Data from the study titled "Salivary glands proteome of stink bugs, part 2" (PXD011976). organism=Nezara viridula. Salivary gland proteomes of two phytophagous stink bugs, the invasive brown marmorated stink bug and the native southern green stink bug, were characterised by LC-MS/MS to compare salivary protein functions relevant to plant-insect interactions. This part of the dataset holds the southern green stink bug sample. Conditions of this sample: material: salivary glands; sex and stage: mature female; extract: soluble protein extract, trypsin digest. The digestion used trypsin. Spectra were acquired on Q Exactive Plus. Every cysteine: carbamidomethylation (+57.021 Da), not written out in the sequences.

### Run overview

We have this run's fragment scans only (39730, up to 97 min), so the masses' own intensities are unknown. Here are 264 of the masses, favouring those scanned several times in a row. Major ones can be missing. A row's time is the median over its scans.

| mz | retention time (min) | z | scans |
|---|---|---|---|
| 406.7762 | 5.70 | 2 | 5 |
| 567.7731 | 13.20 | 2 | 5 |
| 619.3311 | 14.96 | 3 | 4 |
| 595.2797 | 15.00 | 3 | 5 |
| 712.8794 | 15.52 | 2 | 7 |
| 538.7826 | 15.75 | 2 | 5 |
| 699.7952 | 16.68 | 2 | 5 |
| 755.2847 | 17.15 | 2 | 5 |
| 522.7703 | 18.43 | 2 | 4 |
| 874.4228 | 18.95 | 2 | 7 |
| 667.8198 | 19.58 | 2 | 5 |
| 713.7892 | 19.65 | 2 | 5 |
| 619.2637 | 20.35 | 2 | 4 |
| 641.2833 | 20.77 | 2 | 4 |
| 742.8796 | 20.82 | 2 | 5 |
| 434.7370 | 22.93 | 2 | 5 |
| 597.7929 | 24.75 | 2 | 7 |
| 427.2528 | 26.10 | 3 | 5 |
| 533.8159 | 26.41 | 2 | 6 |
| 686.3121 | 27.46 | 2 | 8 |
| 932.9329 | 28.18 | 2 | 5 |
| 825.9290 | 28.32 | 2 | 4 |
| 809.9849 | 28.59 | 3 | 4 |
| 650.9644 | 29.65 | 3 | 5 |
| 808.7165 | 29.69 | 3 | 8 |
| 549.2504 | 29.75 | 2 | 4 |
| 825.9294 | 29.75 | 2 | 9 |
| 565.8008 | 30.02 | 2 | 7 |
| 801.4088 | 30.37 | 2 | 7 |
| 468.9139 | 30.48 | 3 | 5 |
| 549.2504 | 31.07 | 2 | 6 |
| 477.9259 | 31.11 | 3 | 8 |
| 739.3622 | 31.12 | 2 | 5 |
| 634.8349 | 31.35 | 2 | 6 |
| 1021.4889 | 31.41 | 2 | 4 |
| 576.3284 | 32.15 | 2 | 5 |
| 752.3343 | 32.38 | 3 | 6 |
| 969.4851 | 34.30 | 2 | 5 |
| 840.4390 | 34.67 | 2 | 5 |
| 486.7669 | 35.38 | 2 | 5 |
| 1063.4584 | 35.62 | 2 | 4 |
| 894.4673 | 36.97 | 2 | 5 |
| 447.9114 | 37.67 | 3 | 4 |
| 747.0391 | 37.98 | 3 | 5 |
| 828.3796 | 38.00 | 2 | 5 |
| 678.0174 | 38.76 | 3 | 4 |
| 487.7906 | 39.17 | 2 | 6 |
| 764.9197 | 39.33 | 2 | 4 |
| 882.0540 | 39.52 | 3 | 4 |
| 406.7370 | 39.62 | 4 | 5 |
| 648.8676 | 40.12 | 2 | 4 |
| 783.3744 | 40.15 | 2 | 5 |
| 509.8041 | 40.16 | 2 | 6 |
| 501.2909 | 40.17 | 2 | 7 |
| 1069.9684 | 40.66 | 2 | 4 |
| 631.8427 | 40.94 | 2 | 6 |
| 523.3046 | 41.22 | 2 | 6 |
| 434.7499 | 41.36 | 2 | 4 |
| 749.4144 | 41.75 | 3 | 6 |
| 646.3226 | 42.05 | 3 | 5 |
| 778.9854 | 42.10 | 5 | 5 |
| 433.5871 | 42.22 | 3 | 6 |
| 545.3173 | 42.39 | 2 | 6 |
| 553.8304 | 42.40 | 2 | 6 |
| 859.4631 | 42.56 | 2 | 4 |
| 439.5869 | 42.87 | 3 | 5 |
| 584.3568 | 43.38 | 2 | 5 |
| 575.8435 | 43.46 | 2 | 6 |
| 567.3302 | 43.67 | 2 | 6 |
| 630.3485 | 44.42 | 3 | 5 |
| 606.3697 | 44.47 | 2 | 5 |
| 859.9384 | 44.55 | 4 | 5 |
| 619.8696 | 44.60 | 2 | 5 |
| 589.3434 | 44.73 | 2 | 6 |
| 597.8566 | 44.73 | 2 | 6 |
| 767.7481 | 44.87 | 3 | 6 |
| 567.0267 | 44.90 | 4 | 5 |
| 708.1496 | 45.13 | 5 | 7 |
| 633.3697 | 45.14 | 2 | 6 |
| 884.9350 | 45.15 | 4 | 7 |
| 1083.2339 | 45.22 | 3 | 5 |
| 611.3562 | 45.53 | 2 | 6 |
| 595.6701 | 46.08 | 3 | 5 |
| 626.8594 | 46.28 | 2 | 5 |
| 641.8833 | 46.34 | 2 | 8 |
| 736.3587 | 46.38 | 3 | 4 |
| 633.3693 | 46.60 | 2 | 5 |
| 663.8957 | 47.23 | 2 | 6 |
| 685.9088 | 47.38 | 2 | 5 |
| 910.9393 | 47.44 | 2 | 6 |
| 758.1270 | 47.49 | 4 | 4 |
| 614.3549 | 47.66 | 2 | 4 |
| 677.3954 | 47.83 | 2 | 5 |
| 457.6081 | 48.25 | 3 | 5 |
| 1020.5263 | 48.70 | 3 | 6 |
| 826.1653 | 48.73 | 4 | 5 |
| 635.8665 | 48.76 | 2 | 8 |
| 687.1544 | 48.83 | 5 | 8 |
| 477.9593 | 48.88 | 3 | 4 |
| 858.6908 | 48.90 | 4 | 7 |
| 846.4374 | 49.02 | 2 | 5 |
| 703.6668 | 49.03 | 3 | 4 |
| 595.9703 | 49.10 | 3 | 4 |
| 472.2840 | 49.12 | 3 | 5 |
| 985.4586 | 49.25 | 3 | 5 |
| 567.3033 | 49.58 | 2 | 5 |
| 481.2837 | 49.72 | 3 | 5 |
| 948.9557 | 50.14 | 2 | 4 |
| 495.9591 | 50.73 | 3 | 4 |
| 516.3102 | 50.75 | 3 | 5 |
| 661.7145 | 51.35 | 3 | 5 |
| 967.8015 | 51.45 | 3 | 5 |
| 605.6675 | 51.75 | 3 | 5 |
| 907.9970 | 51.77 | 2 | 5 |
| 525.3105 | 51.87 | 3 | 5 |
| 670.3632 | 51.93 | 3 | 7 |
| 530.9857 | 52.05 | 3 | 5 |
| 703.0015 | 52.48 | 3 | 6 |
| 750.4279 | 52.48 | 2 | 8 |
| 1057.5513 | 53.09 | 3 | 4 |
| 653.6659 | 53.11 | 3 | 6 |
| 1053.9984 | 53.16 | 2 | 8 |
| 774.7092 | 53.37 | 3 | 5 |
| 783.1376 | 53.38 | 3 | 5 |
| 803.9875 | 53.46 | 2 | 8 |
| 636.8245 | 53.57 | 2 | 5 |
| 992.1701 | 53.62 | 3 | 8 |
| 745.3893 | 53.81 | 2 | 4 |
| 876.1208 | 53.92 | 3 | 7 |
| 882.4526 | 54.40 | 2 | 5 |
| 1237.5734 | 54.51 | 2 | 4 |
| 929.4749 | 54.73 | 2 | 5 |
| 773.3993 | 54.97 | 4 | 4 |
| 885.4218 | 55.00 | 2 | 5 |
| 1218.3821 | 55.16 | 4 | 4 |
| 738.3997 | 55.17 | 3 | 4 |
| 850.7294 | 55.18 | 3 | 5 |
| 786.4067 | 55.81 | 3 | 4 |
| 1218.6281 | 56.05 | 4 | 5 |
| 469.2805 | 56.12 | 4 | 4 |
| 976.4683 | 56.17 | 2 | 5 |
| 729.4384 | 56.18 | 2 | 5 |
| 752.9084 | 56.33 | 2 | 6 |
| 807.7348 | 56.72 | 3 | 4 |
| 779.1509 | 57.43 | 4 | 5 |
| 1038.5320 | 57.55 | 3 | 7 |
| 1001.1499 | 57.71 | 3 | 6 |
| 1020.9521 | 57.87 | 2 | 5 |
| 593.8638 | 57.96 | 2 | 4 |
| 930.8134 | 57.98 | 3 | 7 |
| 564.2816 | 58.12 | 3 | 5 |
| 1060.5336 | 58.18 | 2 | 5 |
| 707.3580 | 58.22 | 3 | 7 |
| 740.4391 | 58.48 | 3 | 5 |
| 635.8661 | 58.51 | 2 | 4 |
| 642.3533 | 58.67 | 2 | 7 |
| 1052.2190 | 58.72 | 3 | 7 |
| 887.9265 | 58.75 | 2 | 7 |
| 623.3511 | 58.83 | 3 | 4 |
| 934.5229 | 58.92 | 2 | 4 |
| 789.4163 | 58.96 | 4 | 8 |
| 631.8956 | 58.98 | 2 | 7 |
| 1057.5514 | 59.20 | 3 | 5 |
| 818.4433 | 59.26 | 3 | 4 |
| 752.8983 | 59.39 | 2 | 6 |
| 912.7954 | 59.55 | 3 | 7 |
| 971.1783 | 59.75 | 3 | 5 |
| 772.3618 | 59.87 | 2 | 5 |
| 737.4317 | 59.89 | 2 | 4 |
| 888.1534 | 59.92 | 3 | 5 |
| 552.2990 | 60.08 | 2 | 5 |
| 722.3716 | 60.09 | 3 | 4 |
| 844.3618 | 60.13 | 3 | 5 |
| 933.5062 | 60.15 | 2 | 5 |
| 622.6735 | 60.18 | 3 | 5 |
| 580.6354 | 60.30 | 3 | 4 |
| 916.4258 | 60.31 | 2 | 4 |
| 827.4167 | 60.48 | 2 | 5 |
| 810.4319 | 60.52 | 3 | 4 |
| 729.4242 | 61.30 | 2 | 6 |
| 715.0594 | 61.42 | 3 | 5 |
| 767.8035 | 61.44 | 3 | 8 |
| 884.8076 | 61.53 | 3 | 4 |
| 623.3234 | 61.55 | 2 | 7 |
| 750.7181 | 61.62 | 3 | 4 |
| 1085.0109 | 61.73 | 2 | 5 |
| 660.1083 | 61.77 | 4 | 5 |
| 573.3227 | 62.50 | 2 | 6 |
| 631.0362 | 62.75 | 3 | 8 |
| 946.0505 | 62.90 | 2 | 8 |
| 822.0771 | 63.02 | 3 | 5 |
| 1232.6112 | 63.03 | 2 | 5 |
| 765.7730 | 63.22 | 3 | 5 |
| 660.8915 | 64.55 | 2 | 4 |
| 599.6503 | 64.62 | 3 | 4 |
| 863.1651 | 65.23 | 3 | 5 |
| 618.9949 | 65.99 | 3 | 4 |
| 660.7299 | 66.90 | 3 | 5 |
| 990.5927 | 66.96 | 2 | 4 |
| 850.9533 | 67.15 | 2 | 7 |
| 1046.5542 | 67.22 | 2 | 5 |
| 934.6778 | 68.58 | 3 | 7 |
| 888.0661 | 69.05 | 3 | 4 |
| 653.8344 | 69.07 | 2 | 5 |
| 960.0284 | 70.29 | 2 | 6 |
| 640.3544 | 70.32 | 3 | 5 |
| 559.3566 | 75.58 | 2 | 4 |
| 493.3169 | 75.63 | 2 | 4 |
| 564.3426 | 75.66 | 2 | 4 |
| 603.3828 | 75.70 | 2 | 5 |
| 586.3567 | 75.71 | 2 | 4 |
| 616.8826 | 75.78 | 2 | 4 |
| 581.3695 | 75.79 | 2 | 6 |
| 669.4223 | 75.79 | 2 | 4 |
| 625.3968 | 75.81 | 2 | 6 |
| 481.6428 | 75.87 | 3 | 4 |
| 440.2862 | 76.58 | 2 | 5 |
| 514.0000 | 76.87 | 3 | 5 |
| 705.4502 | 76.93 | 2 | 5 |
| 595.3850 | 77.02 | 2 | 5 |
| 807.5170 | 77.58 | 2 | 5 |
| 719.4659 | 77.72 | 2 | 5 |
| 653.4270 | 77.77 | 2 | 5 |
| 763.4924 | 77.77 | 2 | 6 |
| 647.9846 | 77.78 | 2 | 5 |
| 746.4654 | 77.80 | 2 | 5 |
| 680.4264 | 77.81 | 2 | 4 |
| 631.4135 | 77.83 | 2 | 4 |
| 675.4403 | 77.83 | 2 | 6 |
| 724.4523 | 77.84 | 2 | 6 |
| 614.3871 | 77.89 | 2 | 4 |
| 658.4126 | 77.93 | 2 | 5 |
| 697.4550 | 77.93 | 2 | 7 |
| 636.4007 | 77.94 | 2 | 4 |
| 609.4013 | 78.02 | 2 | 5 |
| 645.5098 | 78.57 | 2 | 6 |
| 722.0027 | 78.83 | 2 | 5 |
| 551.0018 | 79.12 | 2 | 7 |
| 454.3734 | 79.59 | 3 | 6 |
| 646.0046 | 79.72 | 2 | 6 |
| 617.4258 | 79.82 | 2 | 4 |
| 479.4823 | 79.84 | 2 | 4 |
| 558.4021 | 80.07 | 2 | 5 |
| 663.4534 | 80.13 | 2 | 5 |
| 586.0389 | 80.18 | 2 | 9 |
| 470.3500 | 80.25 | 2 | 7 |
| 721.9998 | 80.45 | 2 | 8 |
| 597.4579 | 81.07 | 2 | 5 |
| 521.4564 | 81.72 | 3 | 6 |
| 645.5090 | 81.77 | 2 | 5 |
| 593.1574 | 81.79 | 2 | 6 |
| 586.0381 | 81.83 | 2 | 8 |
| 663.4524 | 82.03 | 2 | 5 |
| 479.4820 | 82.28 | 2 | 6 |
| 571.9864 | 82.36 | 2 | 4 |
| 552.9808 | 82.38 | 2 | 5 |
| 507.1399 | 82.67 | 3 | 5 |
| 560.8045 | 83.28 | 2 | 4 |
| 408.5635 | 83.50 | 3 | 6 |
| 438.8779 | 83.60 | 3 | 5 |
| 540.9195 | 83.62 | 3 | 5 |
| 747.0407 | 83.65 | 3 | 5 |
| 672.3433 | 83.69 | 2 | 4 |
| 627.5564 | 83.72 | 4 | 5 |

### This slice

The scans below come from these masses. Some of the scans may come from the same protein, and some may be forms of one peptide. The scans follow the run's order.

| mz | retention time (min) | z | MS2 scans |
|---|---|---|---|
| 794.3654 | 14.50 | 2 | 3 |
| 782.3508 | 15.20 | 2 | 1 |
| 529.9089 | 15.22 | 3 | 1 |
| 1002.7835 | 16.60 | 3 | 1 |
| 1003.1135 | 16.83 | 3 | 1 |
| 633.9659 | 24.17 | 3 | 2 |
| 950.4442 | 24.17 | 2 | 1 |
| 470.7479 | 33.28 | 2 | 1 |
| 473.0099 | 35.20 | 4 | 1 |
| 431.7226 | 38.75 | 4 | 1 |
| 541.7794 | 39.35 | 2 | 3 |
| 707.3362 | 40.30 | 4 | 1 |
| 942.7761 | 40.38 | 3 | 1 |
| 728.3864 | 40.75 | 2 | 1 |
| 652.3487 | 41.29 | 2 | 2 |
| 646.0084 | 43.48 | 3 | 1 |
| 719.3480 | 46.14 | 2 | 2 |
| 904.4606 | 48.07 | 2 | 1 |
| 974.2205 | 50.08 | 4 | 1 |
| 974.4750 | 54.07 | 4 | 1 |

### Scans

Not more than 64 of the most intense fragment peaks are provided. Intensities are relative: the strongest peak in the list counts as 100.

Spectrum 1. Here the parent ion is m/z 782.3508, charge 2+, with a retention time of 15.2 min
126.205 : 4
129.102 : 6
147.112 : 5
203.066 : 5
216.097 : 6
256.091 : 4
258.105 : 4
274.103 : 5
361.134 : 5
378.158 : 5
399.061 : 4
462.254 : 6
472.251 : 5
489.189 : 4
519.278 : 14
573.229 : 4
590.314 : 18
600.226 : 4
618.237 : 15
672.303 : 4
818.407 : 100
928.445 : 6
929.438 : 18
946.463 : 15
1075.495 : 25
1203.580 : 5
Ions assigned:
y1-H2O 129.10
y1 147.11
SD internal 203.07
SQ internal 216.10
b3-H2O 256.09
QE internal 258.11
b3 274.10
b4 361.13
y4 462.25
b5 489.19
y5 519.28
PMAGSE internal 573.23
y6 590.31
b6-H2O 600.23
b6 618.24
y8 818.41
y9-H2O 928.45
y9-NH3 929.44
y9 946.46
y10 1075.50
y11 1203.58
First choice: ASDSQEQPMAGSEVK
Estimated confidence: near certain

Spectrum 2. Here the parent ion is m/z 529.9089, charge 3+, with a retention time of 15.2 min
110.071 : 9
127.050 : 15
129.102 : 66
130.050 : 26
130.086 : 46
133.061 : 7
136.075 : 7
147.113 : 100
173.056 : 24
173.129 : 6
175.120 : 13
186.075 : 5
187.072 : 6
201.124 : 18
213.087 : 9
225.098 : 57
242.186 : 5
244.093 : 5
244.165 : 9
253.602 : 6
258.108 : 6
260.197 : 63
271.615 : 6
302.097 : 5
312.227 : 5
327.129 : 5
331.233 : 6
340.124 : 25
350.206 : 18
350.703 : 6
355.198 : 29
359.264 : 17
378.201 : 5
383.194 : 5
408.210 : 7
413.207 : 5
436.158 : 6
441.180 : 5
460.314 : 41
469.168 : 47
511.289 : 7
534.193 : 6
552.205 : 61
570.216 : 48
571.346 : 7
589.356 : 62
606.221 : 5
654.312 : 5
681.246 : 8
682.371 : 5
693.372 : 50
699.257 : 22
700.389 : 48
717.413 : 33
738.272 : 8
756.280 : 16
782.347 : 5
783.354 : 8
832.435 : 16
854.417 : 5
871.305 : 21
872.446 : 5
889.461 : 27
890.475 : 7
Ions assigned:
imm. H 110.07
y1-H2O 129.10
y1-NH3 130.09
y1 147.11
GD internal 173.06
TV-CO internal 173.13
EG internal 187.07
TV internal 201.12
b2 225.10
y2-H2O 242.19
DQ internal 244.09
QE internal 258.11
y2 260.20
EGD internal 302.10
b3 340.12
y6-H2O++ 350.21
y3 359.26
y7-NH3++ 408.21
b8++ 436.16
y4 460.31
b4 469.17
b5-H2O 552.21
b5 570.22
y5-H2O 571.35
y5 589.36
b11-H2O++ 606.22
b6-H2O 681.25
b6 699.26
y6-NH3 700.39
y6 717.41
b7-H2O 738.27
b7 756.28
y7 832.44
b8 871.31
y8 889.46
First choice: SHDETEGDQETVLK
Estimated confidence: near certain

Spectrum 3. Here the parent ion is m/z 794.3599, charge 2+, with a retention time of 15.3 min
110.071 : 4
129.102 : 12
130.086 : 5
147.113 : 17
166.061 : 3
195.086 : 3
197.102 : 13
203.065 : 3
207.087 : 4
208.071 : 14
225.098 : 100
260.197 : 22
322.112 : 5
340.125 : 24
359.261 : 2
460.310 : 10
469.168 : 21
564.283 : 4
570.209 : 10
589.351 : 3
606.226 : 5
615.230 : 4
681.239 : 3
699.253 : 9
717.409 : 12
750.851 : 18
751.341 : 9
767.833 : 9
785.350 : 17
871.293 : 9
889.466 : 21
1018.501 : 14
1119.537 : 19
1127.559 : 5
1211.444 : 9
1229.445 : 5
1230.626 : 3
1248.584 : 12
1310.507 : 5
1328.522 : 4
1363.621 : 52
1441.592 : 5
The same neutral mass as scan 2, in a different charge state and at about the same time. The peaks in common include scan 2's b8, y1, y2, y3, y4, y5, y6 and y8.
Ions assigned:
imm. H 110.07
y1-H2O 129.10
y1-NH3 130.09
y1 147.11
a2 197.10
b2-H2O 207.09
b2 225.10
y2 260.20
b3-H2O 322.11
b3 340.13
y3 359.26
y4 460.31
b4 469.17
b5 570.21
y5 589.35
b11-H2O++ 606.23
b11++ 615.23
b6-H2O 681.24
b6 699.25
y6 717.41
y13++ 750.85
precursor-H2O++ 785.35
b8 871.29
y8 889.47
y9 1018.50
y10 1119.54
b11-H2O 1211.44
b11 1229.45
y11 1248.58
b12-H2O 1310.51
b12 1328.52
y12 1363.62
b13 1441.59
First choice: SHDETEGDQETVLK
Estimated confidence: near certain

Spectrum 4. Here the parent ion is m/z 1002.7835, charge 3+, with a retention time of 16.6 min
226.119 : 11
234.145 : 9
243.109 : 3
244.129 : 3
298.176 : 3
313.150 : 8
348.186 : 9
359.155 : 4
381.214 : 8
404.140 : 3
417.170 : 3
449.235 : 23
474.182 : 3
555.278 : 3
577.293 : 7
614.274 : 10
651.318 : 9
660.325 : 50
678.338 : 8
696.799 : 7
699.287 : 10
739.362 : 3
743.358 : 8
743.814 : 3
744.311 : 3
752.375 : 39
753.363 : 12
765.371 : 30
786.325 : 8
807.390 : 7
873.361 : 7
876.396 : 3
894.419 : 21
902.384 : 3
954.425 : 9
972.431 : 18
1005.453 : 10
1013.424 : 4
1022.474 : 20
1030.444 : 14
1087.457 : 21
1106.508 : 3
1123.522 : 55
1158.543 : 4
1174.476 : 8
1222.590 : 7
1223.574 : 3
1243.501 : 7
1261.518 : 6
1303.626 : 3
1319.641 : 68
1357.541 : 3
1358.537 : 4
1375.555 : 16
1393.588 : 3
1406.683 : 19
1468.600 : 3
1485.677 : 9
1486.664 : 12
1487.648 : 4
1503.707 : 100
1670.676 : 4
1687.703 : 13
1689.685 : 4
Ions assigned:
PQ internal 226.12
y2 234.15
NQ internal 243.11
DK internal 244.13
PVT internal 298.18
PQS internal 313.15
y3 348.19
DDK internal 359.16
PSPV internal 381.21
DSSN internal 404.14
SSNQ internal 417.17
y4 449.24
b4 474.18
PVTQE internal 555.28
y5 577.29
PQSSVD internal 614.27
y12-H2O++ 651.32
y12++ 660.33
y6 678.34
b6 699.29
y14-H2O++ 743.36
y14++ 752.38
y7 765.37
b7 786.33
y15-H2O++ 807.39
b8 873.36
y8-H2O 876.40
y8 894.42
b9-H2O 954.43
b9 972.43
y9-NH3 1005.45
y9 1022.47
b10 1087.46
y10-NH3 1106.51
y10 1123.52
b11 1174.48
y11 1222.59
b12-H2O 1243.50
b12 1261.52
y12 1319.64
b13-H2O 1357.54
b13-NH3 1358.54
b13 1375.56
y13 1406.68
b16-NH3 1670.68
b16 1687.70
First choice: DDDKPQSSVDSSNQPSPVTQESTQTNSK
Estimated confidence: near certain

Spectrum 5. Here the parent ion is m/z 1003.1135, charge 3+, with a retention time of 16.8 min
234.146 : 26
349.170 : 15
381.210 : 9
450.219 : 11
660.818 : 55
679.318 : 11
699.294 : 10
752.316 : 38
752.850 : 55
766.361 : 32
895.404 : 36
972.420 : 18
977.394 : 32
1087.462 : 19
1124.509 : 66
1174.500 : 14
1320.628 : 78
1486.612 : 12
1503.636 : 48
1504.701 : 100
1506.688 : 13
Against scan 4, the neutral mass is about 0.99 Da heavier. Recurring here: that scan's b6, b9, b10, b11 and y2. Moved by the same mass: that scan's y3 to 349.17, y4 to 450.22, y6 to 679.32, y7 to 766.36, y8 to 895.40.
Ions assigned:
y2 234.15
y3 349.17
y4 450.22
y12++ 660.82
y6 679.32
b6 699.29
b14++ 752.32
y14++ 752.85
y7 766.36
y8 895.40
b9 972.42
b10 1087.46
y10 1124.51
b11 1174.50
y12 1320.63
b14-NH3 1486.61
b14 1503.64
y14 1504.70
First choice: DDDKPQSSVDSSNQPSPVTQESTQTN(deam)SK
Estimated confidence: very likely

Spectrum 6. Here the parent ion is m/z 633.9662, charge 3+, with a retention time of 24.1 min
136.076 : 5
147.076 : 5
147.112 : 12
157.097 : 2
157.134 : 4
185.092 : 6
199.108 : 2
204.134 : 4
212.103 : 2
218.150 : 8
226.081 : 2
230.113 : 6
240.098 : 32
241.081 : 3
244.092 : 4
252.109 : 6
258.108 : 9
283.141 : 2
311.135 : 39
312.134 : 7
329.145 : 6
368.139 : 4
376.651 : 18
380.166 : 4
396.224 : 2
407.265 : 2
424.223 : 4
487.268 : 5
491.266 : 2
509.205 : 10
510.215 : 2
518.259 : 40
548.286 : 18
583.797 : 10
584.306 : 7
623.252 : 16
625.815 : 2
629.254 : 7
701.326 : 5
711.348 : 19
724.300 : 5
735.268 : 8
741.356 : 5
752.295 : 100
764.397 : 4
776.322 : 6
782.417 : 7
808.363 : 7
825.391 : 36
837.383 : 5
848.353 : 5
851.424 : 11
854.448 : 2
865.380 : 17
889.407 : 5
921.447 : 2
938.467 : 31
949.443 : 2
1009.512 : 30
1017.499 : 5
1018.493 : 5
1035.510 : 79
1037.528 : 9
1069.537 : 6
Ions assigned:
y1 147.11
PS-CO internal 157.10
PS internal 185.09
y3++ 204.13
EN-H2O internal 226.08
QE-CO internal 230.11
QE-H2O internal 240.10
EN internal 244.09
b2 252.11
QE internal 258.11
b6-NH3++ 368.14
b6++ 376.65
b3 380.17
y3 407.27
b4 509.21
y9++ 518.26
b5 623.25
PSSNQD internal 629.25
a6 724.30
b6-NH3 735.27
b6 752.30
y6 764.40
a7 837.38
b7-NH3 848.35
y7 851.42
b7 865.38
y9-H2O 1017.50
y9 1035.51
First choice: HNQENEIPSSNQDFIK
Estimated confidence: near certain

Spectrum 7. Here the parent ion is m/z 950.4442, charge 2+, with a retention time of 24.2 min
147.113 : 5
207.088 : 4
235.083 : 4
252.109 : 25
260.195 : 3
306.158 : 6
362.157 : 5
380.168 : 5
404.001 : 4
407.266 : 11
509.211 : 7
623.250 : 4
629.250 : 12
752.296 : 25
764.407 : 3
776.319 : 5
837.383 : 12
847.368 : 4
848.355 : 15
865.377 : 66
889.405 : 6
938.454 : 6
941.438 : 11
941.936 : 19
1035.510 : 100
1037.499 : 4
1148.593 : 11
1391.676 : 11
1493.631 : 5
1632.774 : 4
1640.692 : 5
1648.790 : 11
The same neutral mass as scan 6, in a different charge state and at about the same time. Recurring here: that scan's b3, b4, b5, b6, b7, y1, y3 and y9.
Ions assigned:
y1 147.11
b2-NH3 235.08
b2 252.11
y2 260.20
b3-H2O 362.16
b3 380.17
y3 407.27
b4 509.21
b5 623.25
PSSNQD internal 629.25
b6 752.30
a7 837.38
b7-H2O 847.37
b7-NH3 848.36
b7 865.38
y8 938.45
precursor-H2O++ 941.44
precursor-NH3++ 941.94
y9 1035.51
y10 1148.59
y12 1391.68
b13 1493.63
b14 1640.69
y14 1648.79
First choice: HNQENEIPSSNQDFIK
Estimated confidence: near certain

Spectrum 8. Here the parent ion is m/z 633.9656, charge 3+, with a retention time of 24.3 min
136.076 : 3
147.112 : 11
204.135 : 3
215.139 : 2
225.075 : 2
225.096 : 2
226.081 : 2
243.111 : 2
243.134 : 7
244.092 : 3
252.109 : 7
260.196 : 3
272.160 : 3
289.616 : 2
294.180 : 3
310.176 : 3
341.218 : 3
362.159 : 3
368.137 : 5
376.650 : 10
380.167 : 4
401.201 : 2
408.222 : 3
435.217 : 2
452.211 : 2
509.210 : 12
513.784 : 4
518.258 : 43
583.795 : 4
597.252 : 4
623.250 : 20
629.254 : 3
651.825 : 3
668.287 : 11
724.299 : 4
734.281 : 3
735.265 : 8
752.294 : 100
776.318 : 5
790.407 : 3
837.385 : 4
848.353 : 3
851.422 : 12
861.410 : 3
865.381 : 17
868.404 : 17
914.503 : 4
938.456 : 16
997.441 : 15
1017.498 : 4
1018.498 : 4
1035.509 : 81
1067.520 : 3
Same neutral mass as scan 7, at another charge and at about the same time. The peaks in common include scan 7's b4, b5, b6, b7, y1, y2, y8 and y9.
Ions assigned:
y1 147.11
y3++ 204.14
EI-CO internal 215.14
EN-H2O internal 226.08
NQ internal 243.11
EI internal 243.13
EN internal 244.09
b2 252.11
y2 260.20
b3-H2O 362.16
b6-NH3++ 368.14
b6++ 376.65
b3 380.17
b4 509.21
y9++ 518.26
b5 623.25
PSSNQD internal 629.25
a6 724.30
b6-H2O 734.28
b6-NH3 735.27
b6 752.29
a7 837.39
b7-NH3 848.35
y7 851.42
b7 865.38
y8 938.46
y9-H2O 1017.50
y9-H2O M+1 1018.50
y9 1035.51
First choice: HNQENEIPSSNQDFIK
Estimated confidence: near certain

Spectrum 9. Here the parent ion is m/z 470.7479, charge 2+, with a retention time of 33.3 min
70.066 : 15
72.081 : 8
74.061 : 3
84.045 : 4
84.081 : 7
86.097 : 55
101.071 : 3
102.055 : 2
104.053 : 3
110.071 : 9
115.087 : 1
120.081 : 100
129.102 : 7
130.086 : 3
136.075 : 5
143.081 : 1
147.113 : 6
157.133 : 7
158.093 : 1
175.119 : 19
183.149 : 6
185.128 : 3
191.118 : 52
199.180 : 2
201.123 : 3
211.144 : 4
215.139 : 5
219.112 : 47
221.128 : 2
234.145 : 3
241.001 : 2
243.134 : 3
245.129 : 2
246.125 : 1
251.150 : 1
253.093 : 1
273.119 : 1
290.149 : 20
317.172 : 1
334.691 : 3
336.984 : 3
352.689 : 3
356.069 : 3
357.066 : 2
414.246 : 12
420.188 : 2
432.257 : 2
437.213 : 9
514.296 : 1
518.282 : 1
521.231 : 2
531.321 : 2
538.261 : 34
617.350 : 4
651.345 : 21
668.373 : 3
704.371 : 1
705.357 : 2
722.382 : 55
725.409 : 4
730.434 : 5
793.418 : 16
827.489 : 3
Ions assigned:
imm. T 74.06
imm. L/I 86.10
AA-CO internal 115.09
imm. F 120.08
AA internal 143.08
AL-CO internal 157.13
y1-NH3 158.09
y1 175.12
AL internal 185.13
a2 191.12
LT internal 215.14
b2 219.11
y2-NH3 273.12
b3 290.15
y5-H2O++ 317.17
y6-H2O++ 352.69
y3-NH3 420.19
y3 437.21
y4-NH3 521.23
y4 538.26
b6 651.35
y6-H2O 704.37
y6-NH3 705.36
y6 722.38
y7 793.42
First choice: FAALTFDR
Estimated confidence: near certain

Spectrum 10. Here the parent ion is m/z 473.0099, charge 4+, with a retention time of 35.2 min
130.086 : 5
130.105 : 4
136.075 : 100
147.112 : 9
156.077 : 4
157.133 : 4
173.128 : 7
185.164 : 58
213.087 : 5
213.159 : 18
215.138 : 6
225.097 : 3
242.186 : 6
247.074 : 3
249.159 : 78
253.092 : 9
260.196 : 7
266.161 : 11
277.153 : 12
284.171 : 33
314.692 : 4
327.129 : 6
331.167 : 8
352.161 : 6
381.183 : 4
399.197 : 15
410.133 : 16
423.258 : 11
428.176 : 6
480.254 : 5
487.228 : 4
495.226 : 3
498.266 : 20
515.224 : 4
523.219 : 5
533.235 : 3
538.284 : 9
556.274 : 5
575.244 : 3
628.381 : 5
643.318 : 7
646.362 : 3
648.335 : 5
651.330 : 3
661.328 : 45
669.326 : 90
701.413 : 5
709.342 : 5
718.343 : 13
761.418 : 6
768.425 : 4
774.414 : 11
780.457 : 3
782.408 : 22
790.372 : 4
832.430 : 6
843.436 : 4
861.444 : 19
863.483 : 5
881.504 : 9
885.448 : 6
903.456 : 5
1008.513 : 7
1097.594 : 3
Ions assigned:
y1-NH3 130.09
imm. Y 136.08
y1 147.11
a2 185.16
PD internal 213.09
b2 213.16
DH-CO internal 225.10
IK internal 242.19
DH internal 253.09
y2-H2O 266.16
y2 284.17
PDN internal 327.13
y5++ 331.17
VDH internal 352.16
y3-H2O 381.18
y3 399.20
PDNT internal 428.18
y4-H2O 480.25
y4 498.27
YVDH internal 515.22
PDNTF internal 575.24
y5-H2O 643.32
y5 661.33
y12-H2O++ 709.34
y12++ 718.34
y6 774.41
b7 780.46
y7-H2O 843.44
y7 861.44
b8 881.50
y8 1008.51
b10-H2O 1097.59
First choice: LVIKPDNTFSIYVDHK
Estimated confidence: near certain
Probable co-eluting peptide: YIMDYLK [z=2] - y2 260.20, b2 277.15, y3 423.26, b4 523.22, y4 538.28, y5 669.33, y6 782.41

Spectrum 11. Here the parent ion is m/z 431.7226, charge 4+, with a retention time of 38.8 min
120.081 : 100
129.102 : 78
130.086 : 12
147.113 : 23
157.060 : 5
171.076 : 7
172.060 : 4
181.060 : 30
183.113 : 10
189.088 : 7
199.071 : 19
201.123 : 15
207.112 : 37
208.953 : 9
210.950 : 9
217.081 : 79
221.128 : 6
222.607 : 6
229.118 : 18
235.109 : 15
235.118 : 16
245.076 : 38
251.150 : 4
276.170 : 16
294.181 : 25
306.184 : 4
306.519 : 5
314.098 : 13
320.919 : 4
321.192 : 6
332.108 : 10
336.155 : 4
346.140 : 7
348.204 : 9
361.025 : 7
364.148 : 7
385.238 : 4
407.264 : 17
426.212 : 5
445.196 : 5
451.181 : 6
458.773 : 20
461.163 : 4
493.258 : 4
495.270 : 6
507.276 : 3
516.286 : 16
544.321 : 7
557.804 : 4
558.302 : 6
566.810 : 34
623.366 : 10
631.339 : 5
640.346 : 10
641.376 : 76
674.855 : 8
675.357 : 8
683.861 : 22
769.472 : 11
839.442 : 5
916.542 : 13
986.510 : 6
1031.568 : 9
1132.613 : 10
Ions assigned:
imm. F 120.08
y1-H2O 129.10
y1-NH3 130.09
y1 147.11
ES-CO internal 189.09
ES-H2O internal 199.07
a2 201.12
SF-CO internal 207.11
ES internal 217.08
b2 229.12
SF internal 235.11
PH internal 235.12
DE internal 245.08
HL internal 251.15
y2-H2O 276.17
y2 294.18
y7+++ 306.18
DES-H2O internal 314.10
y5++ 321.19
DES internal 332.11
SFT internal 336.16
ESF-H2O internal 346.14
PHL internal 348.20
ESF internal 364.15
y6++ 385.24
y3 407.26
b4 445.20
SFTD internal 451.18
y7++ 458.77
PHLF internal 495.27
y8++ 516.29
y4 544.32
y9-H2O++ 557.80
y9-NH3++ 558.30
y9++ 566.81
y10-H2O++ 631.34
y10++ 640.35
y5 641.38
y11-H2O++ 674.86
y11-H2O++ M+1 675.36
y11++ 683.86
y6 769.47
y7 916.54
y8 1031.57
y9 1132.61
First choice: IDESFTDFKPHLFK
Estimated confidence: near certain

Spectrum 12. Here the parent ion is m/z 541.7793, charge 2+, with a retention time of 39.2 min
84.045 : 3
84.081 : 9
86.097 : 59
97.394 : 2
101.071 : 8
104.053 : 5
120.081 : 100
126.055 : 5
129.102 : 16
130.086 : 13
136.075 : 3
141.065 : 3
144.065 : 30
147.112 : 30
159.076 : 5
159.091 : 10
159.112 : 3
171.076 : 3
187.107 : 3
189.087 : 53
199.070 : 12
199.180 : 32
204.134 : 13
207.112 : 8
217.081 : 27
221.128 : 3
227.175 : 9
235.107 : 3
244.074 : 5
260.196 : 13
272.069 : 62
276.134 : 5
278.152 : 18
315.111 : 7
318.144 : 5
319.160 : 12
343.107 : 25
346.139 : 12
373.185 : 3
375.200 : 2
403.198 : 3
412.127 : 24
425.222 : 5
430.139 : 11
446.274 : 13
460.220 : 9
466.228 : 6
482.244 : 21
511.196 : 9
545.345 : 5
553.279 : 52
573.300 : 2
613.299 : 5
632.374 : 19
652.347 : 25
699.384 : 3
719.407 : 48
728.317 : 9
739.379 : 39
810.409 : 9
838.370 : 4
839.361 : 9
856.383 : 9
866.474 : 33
Ions assigned:
imm. K-NH3 84.08
imm. L/I 86.10
imm. F 120.08
y1-H2O 129.10
y1-NH3 130.09
y1 147.11
imm. W 159.09
SV-CO internal 159.11
SV internal 187.11
a2 189.09
b2-H2O 199.07
FS-CO internal 207.11
b2 217.08
FS internal 235.11
y2 260.20
b3-H2O 346.14
SVW internal 373.19
y3 446.27
SSVW internal 460.22
y4 545.35
y5 632.37
y6 719.41
y7 866.47
First choice: DTFSSVWIK
Estimated confidence: near certain

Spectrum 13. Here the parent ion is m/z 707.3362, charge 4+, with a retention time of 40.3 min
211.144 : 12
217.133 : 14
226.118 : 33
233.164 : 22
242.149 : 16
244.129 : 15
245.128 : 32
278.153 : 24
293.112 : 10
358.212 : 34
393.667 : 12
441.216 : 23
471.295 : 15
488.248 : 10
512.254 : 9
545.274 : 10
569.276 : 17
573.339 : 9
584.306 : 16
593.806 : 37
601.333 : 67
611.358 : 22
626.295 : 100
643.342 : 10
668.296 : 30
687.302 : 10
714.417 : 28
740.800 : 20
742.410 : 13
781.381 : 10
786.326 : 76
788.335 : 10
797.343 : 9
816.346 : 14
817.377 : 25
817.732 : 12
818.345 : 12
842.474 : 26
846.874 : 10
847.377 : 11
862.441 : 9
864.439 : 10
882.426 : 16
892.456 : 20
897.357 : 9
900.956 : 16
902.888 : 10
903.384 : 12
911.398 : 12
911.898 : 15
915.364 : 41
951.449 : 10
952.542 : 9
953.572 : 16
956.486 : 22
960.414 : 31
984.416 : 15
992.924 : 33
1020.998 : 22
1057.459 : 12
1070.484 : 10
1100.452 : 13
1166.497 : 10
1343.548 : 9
Ions assigned:
PF-CO internal 217.13
b2-H2O 226.12
LQ internal 242.15
b2 244.13
PF internal 245.13
y2 278.15
YE internal 293.11
PFI internal 358.21
y7++ 393.67
y3 441.22
PFIL internal 471.30
b4 488.25
y4 512.25
y5 569.28
a5 573.34
b5-NH3 584.31
b5 601.33
y6 626.30
b6 714.42
y13++ 740.80
b12++ 742.41
y7 786.33
y14-H2O++ 788.34
y14++ 797.34
b7 842.47
y15++ 846.87
y15++ M+1 847.38
b15++ 892.46
y8-H2O 897.36
y16-NH3++ 902.89
y16-NH3++ M+1 903.38
y16++ 911.40
y16++ M+1 911.90
y8 915.36
b16++ 956.49
y17-NH3++ 984.42
y17++ 992.92
b17++ 1021.00
y10 1100.45
y12 1343.55
First choice: DKPFILQYEVLHQDGQECGGAYMK
Estimated confidence: near certain

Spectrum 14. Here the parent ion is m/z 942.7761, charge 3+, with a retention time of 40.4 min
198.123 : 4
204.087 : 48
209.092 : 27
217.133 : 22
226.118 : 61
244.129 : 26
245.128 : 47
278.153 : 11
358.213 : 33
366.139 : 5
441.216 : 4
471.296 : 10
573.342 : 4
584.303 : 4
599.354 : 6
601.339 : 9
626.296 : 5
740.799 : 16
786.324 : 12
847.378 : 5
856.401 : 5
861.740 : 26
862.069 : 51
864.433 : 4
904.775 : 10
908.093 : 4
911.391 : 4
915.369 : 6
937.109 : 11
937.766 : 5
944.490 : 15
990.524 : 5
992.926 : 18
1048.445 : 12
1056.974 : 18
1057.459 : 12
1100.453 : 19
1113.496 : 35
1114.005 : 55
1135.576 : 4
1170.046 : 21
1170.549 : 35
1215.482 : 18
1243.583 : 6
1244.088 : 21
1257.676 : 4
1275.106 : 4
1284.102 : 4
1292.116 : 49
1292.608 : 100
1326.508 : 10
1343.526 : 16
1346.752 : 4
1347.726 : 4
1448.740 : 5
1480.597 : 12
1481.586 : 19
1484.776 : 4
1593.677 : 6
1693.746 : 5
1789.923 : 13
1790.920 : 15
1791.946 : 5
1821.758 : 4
The same neutral mass as scan 13, in a different charge state and at about the same time. Shared peaks include scan 13's y6, y7, y8, y10, y12, y13++, y16++ and y17++.
Ions assigned:
b2-H2O 226.12
b2 244.13
y2 278.15
PFI internal 358.21
y3 441.22
PFIL internal 471.30
a5 573.34
b5-NH3 584.30
PFILQ internal 599.35
b5 601.34
y6 626.30
y13++ 740.80
y7 786.32
y22+++ 861.74
y22+++ M+1 862.07
y16++ 911.39
y8 915.37
precursor-NH3+++ 937.11
y17++ 992.93
y18-NH3++ 1048.45
y18++ 1056.97
y10 1100.45
y19++ 1113.50
y19++ M+1 1114.01
y20++ 1170.05
y20++ M+1 1170.55
y11 1215.48
y21++ 1243.58
b22++ 1275.11
y22++ 1292.12
y22++ M+1 1292.61
y12-NH3 1326.51
y12 1343.53
b11 1346.75
y13 1480.60
y14 1593.68
y16 1821.76
First choice: DKPFILQYEVLHQDGQECGGAYMK
Estimated confidence: near certain

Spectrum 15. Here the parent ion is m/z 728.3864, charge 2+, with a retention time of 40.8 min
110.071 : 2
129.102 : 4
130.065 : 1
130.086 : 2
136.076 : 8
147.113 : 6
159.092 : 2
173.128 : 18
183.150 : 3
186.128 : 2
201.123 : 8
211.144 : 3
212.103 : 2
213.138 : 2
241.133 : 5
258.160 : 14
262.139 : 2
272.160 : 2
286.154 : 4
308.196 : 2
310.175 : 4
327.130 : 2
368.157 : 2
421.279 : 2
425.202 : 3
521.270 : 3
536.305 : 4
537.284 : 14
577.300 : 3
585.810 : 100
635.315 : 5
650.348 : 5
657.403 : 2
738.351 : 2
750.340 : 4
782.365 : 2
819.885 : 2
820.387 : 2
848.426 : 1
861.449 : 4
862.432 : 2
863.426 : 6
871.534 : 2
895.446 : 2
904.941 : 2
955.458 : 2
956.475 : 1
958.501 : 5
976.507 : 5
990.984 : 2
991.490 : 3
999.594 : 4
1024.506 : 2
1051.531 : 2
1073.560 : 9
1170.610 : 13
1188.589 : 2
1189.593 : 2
Ions assigned:
y1-H2O 129.10
y1-NH3 130.09
imm. Y 136.08
y1 147.11
imm. W 159.09
PL-CO internal 183.15
PL internal 211.14
NP internal 212.10
a2 258.16
b2 286.15
PPL internal 308.20
y2 310.18
DNP internal 327.13
PPLI internal 421.28
y4 521.27
PPLID internal 536.31
y9++ 537.28
y10-NH3++ 577.30
y10++ 585.81
y5 635.32
PPLIDN internal 650.35
y6 750.34
y7 863.43
y8-H2O 958.50
y8 976.51
y9 1073.56
y10 1170.61
First choice: WVPPLIDNPNYK
Estimated confidence: near certain

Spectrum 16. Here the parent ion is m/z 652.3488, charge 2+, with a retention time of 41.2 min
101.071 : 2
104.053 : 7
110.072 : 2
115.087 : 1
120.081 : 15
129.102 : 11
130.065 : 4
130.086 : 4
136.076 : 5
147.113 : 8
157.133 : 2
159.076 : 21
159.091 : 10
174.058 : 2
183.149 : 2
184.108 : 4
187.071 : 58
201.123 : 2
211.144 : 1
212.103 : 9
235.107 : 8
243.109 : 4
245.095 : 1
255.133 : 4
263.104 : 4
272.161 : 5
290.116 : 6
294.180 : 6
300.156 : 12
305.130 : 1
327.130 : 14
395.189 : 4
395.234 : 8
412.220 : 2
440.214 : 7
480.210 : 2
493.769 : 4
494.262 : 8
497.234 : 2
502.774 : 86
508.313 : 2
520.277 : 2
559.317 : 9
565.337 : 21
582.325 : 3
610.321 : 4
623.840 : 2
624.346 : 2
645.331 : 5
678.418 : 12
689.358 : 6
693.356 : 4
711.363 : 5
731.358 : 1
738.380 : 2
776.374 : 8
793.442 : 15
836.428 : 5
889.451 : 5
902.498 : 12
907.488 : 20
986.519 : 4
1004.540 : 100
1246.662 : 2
Ions assigned:
imm. F 120.08
y1-H2O 129.10
y1-NH3 130.09
y1 147.11
a2 159.08
LP-CO internal 183.15
PN-CO internal 184.11
b2 187.07
LP internal 211.14
PN internal 212.10
a3 272.16
y2 294.18
b3 300.16
PND internal 327.13
LPND internal 440.21
y9-H2O++ 493.77
y9-NH3++ 494.26
PNDIG internal 497.23
y9++ 502.77
y4 508.31
y10++ 559.32
y5 565.34
PNDIGL internal 610.32
y6 678.42
y7 793.44
y8 907.49
y9 1004.54
First choice: DALPNDIGLTFK
Estimated confidence: near certain

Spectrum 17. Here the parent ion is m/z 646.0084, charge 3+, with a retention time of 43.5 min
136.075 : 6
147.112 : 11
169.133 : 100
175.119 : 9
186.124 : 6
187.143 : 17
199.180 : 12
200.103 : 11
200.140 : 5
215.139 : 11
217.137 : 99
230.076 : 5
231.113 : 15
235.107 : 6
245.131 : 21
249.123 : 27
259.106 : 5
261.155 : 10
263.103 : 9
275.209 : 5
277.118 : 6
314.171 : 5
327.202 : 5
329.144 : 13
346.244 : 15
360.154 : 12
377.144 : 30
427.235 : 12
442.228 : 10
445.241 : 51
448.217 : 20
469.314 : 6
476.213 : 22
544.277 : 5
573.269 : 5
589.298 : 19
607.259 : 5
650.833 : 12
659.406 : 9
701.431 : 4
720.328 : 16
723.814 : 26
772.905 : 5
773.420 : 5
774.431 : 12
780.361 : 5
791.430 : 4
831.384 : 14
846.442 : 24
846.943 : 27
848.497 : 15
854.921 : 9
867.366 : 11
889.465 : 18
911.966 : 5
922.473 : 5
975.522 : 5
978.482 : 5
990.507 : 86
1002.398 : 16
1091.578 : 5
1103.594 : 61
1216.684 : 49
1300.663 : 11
Ions assigned:
y1 147.11
IT-CO internal 187.14
AK internal 200.14
IT internal 215.14
a2 217.14
DN internal 230.08
FD-CO internal 235.11
b2 245.13
FD internal 263.10
y2 275.21
EAI internal 314.17
NVL internal 327.20
DNV internal 329.14
y3 346.24
FDN internal 377.14
DNVL internal 442.23
y8++ 445.24
FDNV internal 476.21
y6 659.41
b6 720.33
y14++ 772.91
y7 774.43
y15++ 846.44
y15++ M+1 846.94
y8 889.47
y16++ 911.97
y9 990.51
y10 1103.59
y11 1216.68
First choice: IMFDNVLITDDEAIAKK
Estimated confidence: near certain

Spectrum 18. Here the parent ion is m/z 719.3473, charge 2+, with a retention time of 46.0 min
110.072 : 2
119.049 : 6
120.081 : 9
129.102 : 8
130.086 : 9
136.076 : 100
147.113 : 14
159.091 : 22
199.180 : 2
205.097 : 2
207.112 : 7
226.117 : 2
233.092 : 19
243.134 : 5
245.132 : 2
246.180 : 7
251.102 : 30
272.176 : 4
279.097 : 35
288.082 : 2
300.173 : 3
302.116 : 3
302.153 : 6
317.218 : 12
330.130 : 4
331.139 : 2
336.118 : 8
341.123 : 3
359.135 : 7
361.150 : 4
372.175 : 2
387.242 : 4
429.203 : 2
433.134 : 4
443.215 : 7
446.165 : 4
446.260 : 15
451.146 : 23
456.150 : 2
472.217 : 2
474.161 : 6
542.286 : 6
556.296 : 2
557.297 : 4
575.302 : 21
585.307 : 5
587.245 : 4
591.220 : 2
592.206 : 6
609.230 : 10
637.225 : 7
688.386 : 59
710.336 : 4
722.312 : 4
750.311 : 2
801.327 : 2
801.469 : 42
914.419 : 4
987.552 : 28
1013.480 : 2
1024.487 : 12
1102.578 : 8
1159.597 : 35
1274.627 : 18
Ions assigned:
y1-H2O 129.10
y1-NH3 130.09
imm. Y 136.08
y1 147.11
imm. W 159.09
LE internal 243.13
y2 246.18
a2 251.10
WI-CO internal 272.18
b2 279.10
DGD internal 288.08
WI internal 300.17
DW internal 302.12
y3 317.22
EEA internal 330.13
b3 336.12
GDW internal 359.14
LEE internal 372.18
b4-H2O 433.13
LEEA internal 443.22
y4 446.26
b4 451.15
GDWI internal 472.22
DGDW internal 474.16
y5-H2O 557.30
y5 575.30
a5 609.23
b5 637.23
y6 688.39
precursor-H2O++ 710.34
a6 722.31
b6 750.31
y7 801.47
y8 987.55
y9 1102.58
y10 1159.60
y11 1274.63
First choice: YDGDWILEEAVK
Estimated confidence: near certain

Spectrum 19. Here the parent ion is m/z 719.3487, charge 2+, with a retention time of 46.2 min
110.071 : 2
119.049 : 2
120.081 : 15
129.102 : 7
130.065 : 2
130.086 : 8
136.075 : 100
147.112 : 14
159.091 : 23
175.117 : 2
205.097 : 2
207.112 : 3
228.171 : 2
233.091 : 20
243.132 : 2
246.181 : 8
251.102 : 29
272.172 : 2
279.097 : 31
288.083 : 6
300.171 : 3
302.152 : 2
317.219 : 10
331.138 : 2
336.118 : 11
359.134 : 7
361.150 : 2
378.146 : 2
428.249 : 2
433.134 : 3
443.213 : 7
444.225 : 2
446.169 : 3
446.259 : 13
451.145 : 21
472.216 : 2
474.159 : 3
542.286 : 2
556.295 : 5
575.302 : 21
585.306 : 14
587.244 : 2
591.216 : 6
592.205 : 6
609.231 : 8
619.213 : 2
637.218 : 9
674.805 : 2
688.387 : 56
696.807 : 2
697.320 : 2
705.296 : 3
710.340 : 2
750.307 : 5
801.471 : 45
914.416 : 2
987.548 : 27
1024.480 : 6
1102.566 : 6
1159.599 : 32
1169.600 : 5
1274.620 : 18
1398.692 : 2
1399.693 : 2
The same precursor as scan 18 and at about the same time. Shared peaks include that scan's y4, y5, y6, y7, y8, y9, y10 and y11.
Ions assigned:
y1-H2O 129.10
y1-NH3 130.09
imm. Y 136.08
y1 147.11
imm. W 159.09
y2-H2O 228.17
LE internal 243.13
y2 246.18
a2 251.10
b2 279.10
DGD internal 288.08
WI internal 300.17
y3 317.22
b3 336.12
GDW internal 359.13
y4-H2O 428.25
b4-H2O 433.13
LEEA internal 443.21
y4 446.26
b4 451.15
GDWI internal 472.22
DGDW internal 474.16
y5 575.30
a5 609.23
b5-H2O 619.21
b5 637.22
y6 688.39
precursor-H2O++ 710.34
b6 750.31
y7 801.47
y8 987.55
y9 1102.57
y10 1159.60
y11 1274.62
First choice: YDGDWILEEAVK
Estimated confidence: near certain

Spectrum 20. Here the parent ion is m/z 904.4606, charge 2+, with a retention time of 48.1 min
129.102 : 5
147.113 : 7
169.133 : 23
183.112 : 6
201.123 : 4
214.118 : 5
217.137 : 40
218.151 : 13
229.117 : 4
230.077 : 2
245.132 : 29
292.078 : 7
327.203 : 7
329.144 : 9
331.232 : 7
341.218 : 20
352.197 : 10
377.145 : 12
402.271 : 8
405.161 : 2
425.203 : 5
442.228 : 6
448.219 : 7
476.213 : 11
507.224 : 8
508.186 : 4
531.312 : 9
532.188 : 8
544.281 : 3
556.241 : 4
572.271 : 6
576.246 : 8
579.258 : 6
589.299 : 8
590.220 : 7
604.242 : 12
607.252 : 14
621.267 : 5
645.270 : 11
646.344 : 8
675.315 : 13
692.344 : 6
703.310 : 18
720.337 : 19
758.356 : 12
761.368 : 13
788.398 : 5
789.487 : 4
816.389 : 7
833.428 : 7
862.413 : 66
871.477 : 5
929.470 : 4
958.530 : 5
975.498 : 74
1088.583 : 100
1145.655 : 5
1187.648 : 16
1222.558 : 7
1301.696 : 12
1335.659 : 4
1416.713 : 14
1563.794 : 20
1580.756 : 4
Against scan 17, this peptide measures about 128.10 Da lighter. The peaks in common include that scan's b2, b6 and y1. Moved by the same mass: scan 17's y3 to 218.15 (y2 here), y6 to 531.31 (y5 here), y7 to 646.34 (y6 here), y8 to 761.37 (y7 here), y9 to 862.41 (y8 here).
Ions assigned:
y1-H2O 129.10
y1 147.11
y2-NH3 201.12
NV internal 214.12
a2 217.14
y2 218.15
DN internal 230.08
b2 245.13
NVL internal 327.20
DNV internal 329.14
y3 331.23
FDN internal 377.15
y4 402.27
DNVL internal 442.23
FDNV internal 476.21
b4 507.22
MFDN internal 508.19
y5 531.31
b5-NH3 604.24
b5 621.27
y6 646.34
a6 692.34
b6-NH3 703.31
b6 720.34
y7 761.37
b7-NH3 816.39
b7 833.43
y8 862.41
b8-NH3 929.47
y9 975.50
y10 1088.58
y11 1187.65
y12 1301.70
y13 1416.71
y14 1563.79
First choice: IMFDNVLITDDEAIAK
Estimated confidence: near certain

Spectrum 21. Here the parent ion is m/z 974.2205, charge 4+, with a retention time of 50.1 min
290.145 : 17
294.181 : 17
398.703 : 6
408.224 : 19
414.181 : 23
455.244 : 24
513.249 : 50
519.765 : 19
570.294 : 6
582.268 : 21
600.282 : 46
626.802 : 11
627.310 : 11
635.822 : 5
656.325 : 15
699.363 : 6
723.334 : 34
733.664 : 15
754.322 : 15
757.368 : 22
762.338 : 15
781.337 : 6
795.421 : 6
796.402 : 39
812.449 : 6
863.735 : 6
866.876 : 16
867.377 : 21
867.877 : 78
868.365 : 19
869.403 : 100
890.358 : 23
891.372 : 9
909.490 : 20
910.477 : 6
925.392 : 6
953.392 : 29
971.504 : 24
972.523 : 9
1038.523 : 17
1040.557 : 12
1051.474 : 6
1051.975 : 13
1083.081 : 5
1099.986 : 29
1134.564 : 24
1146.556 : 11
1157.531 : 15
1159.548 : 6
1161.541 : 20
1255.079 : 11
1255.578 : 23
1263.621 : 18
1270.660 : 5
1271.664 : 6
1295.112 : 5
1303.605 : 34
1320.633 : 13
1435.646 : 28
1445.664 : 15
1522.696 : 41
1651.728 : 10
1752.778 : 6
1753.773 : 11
Ions assigned:
y2 290.15
PPV internal 294.18
PPVN internal 408.22
b7 699.36
y12++ 723.33
y19+++ 733.66
b8-NH3 795.42
b8 812.45
y23+++ 869.40
y7 890.36
b10 1040.56
y18++ 1051.47
y18++ M+1 1051.98
y19++ 1099.99
y9 1146.56
y22++ 1255.08
y22++ M+1 1255.58
b12-H2O 1270.66
b12-NH3 1271.66
y23++ 1303.61
y12 1445.66
First choice: LVNDGSLLIDFTPPVNPPSEIDDPSDKKPSDWDDR
Estimated confidence: very likely

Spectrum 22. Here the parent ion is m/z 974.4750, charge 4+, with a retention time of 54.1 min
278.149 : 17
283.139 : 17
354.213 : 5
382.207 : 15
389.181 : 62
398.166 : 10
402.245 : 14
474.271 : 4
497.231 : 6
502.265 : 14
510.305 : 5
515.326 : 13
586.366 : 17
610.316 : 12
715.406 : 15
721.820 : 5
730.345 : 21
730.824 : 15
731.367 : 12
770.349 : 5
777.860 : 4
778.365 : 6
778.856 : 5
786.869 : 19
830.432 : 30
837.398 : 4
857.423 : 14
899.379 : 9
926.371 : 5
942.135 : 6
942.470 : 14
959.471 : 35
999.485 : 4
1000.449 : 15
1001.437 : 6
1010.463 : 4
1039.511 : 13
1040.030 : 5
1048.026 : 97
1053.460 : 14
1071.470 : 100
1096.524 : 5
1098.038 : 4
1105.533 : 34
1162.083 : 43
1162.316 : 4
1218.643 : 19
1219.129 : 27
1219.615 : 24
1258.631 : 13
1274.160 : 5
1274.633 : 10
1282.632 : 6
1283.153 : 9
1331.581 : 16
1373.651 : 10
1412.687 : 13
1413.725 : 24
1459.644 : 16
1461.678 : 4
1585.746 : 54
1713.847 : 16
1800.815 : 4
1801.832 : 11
Ions assigned:
PNA internal 283.14
PNAV internal 382.21
PYQ internal 389.18
DPNA internal 398.17
y3 402.25
PYQI internal 502.27
y4 515.33
y5 586.37
y6 715.41
b12-NH3++ 721.82
b6 770.35
b13-H2O++ 777.86
b13-NH3++ 778.37
b13++ 786.87
y7 830.43
y14++ 857.42
b7 899.38
y24+++ 942.14
y16++ 942.47
y8 959.47
y17++ 999.49
b8 1000.45
y18-NH3++ 1039.51
y18++ 1048.03
b9-H2O 1053.46
b9 1071.47
y19-H2O++ 1096.52
y19++ 1105.53
y20++ 1162.08
y21++ 1218.64
y10 1258.63
y22-NH3++ 1274.16
y22++ 1282.63
b11 1331.58
y11 1373.65
y24++ 1412.69
b12 1459.64
y13 1585.75
y14 1713.85
b15 1800.82
First choice: KPEDWNETAPYQILDPNAVKPDDWLEDEAINIR
Estimated confidence: near certain

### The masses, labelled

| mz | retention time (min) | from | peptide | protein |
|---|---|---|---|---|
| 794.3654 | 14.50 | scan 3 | SHDETEGDQETVLK | Calnexin (A0A9P0GZK9) |
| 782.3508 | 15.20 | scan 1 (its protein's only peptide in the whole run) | ASDSQEQPMAGSEVK | DnaJ homolog l(2)tid, mitochondrial (A0A9P0HC91) (rests on one peptide) |
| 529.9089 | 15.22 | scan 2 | SHDETEGDQETVLK | Calnexin (A0A9P0GZK9) |
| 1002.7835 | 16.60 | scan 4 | DDDKPQSSVDSSNQPSPVTQESTQTNSK | Calnexin (A0A9P0GZK9) |
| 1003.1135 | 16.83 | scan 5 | DDDKPQSSVDSSNQPSPVTQESTQTN(deam)SK | Calnexin (A0A9P0GZK9) |
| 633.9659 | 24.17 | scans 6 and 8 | HNQENEIPSSNQDFIK | Calnexin (A0A9P0GZK9) |
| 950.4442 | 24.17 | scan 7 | HNQENEIPSSNQDFIK | Calnexin (A0A9P0GZK9) |
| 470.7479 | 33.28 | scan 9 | FAALTFDR | Calnexin (A0A9P0GZK9) |
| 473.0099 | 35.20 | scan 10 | LVIKPDNTFSIYVDHK | Calnexin (A0A9P0GZK9) |
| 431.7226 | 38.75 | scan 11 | IDESFTDFKPHLFK | Calnexin (A0A9P0GZK9) |
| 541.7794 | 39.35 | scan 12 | DTFSSVWIK | Calnexin (A0A9P0GZK9) |
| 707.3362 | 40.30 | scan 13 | DKPFILQYEVLHQDGQECGGAYMK | Calnexin (A0A9P0GZK9) |
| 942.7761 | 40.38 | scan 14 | DKPFILQYEVLHQDGQECGGAYMK | Calnexin (A0A9P0GZK9) |
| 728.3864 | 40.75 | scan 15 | WVPPLIDNPNYK | Calnexin (A0A9P0GZK9) |
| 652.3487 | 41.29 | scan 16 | DALPNDIGLTFK | Calnexin (A0A9P0GZK9) |
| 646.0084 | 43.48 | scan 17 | IMFDNVLITDDEAIAKK | Calnexin (A0A9P0GZK9) |
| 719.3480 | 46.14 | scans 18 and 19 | YDGDWILEEAVK | Calnexin (A0A9P0GZK9) |
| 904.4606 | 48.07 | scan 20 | IMFDNVLITDDEAIAK | Calnexin (A0A9P0GZK9) |
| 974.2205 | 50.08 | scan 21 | LVNDGSLLIDFTPPVNPPSEIDDPSDKKPSDWDDR | Calnexin (A0A9P0GZK9) |
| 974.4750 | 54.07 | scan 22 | KPEDWNETAPYQILDPNAVKPDDWLEDEAINIR | Calnexin (A0A9P0GZK9) |

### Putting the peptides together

- Scans 2, 3, 4, 5, 6, 7, 8, 9, 10, 11, 12, 13, 14, 15, 16, 17, 18, 19, 20, 21 and 22: 15 peptides of Calnexin (NEZAVI_LOCUS4193, A0A9P0GZK9). These scans cover residues 20-35, 52-60, 75-98, 118-141, 201-265, 275-307, 358-369, 408-432, 491-518 and 597-610 of its 620 residues.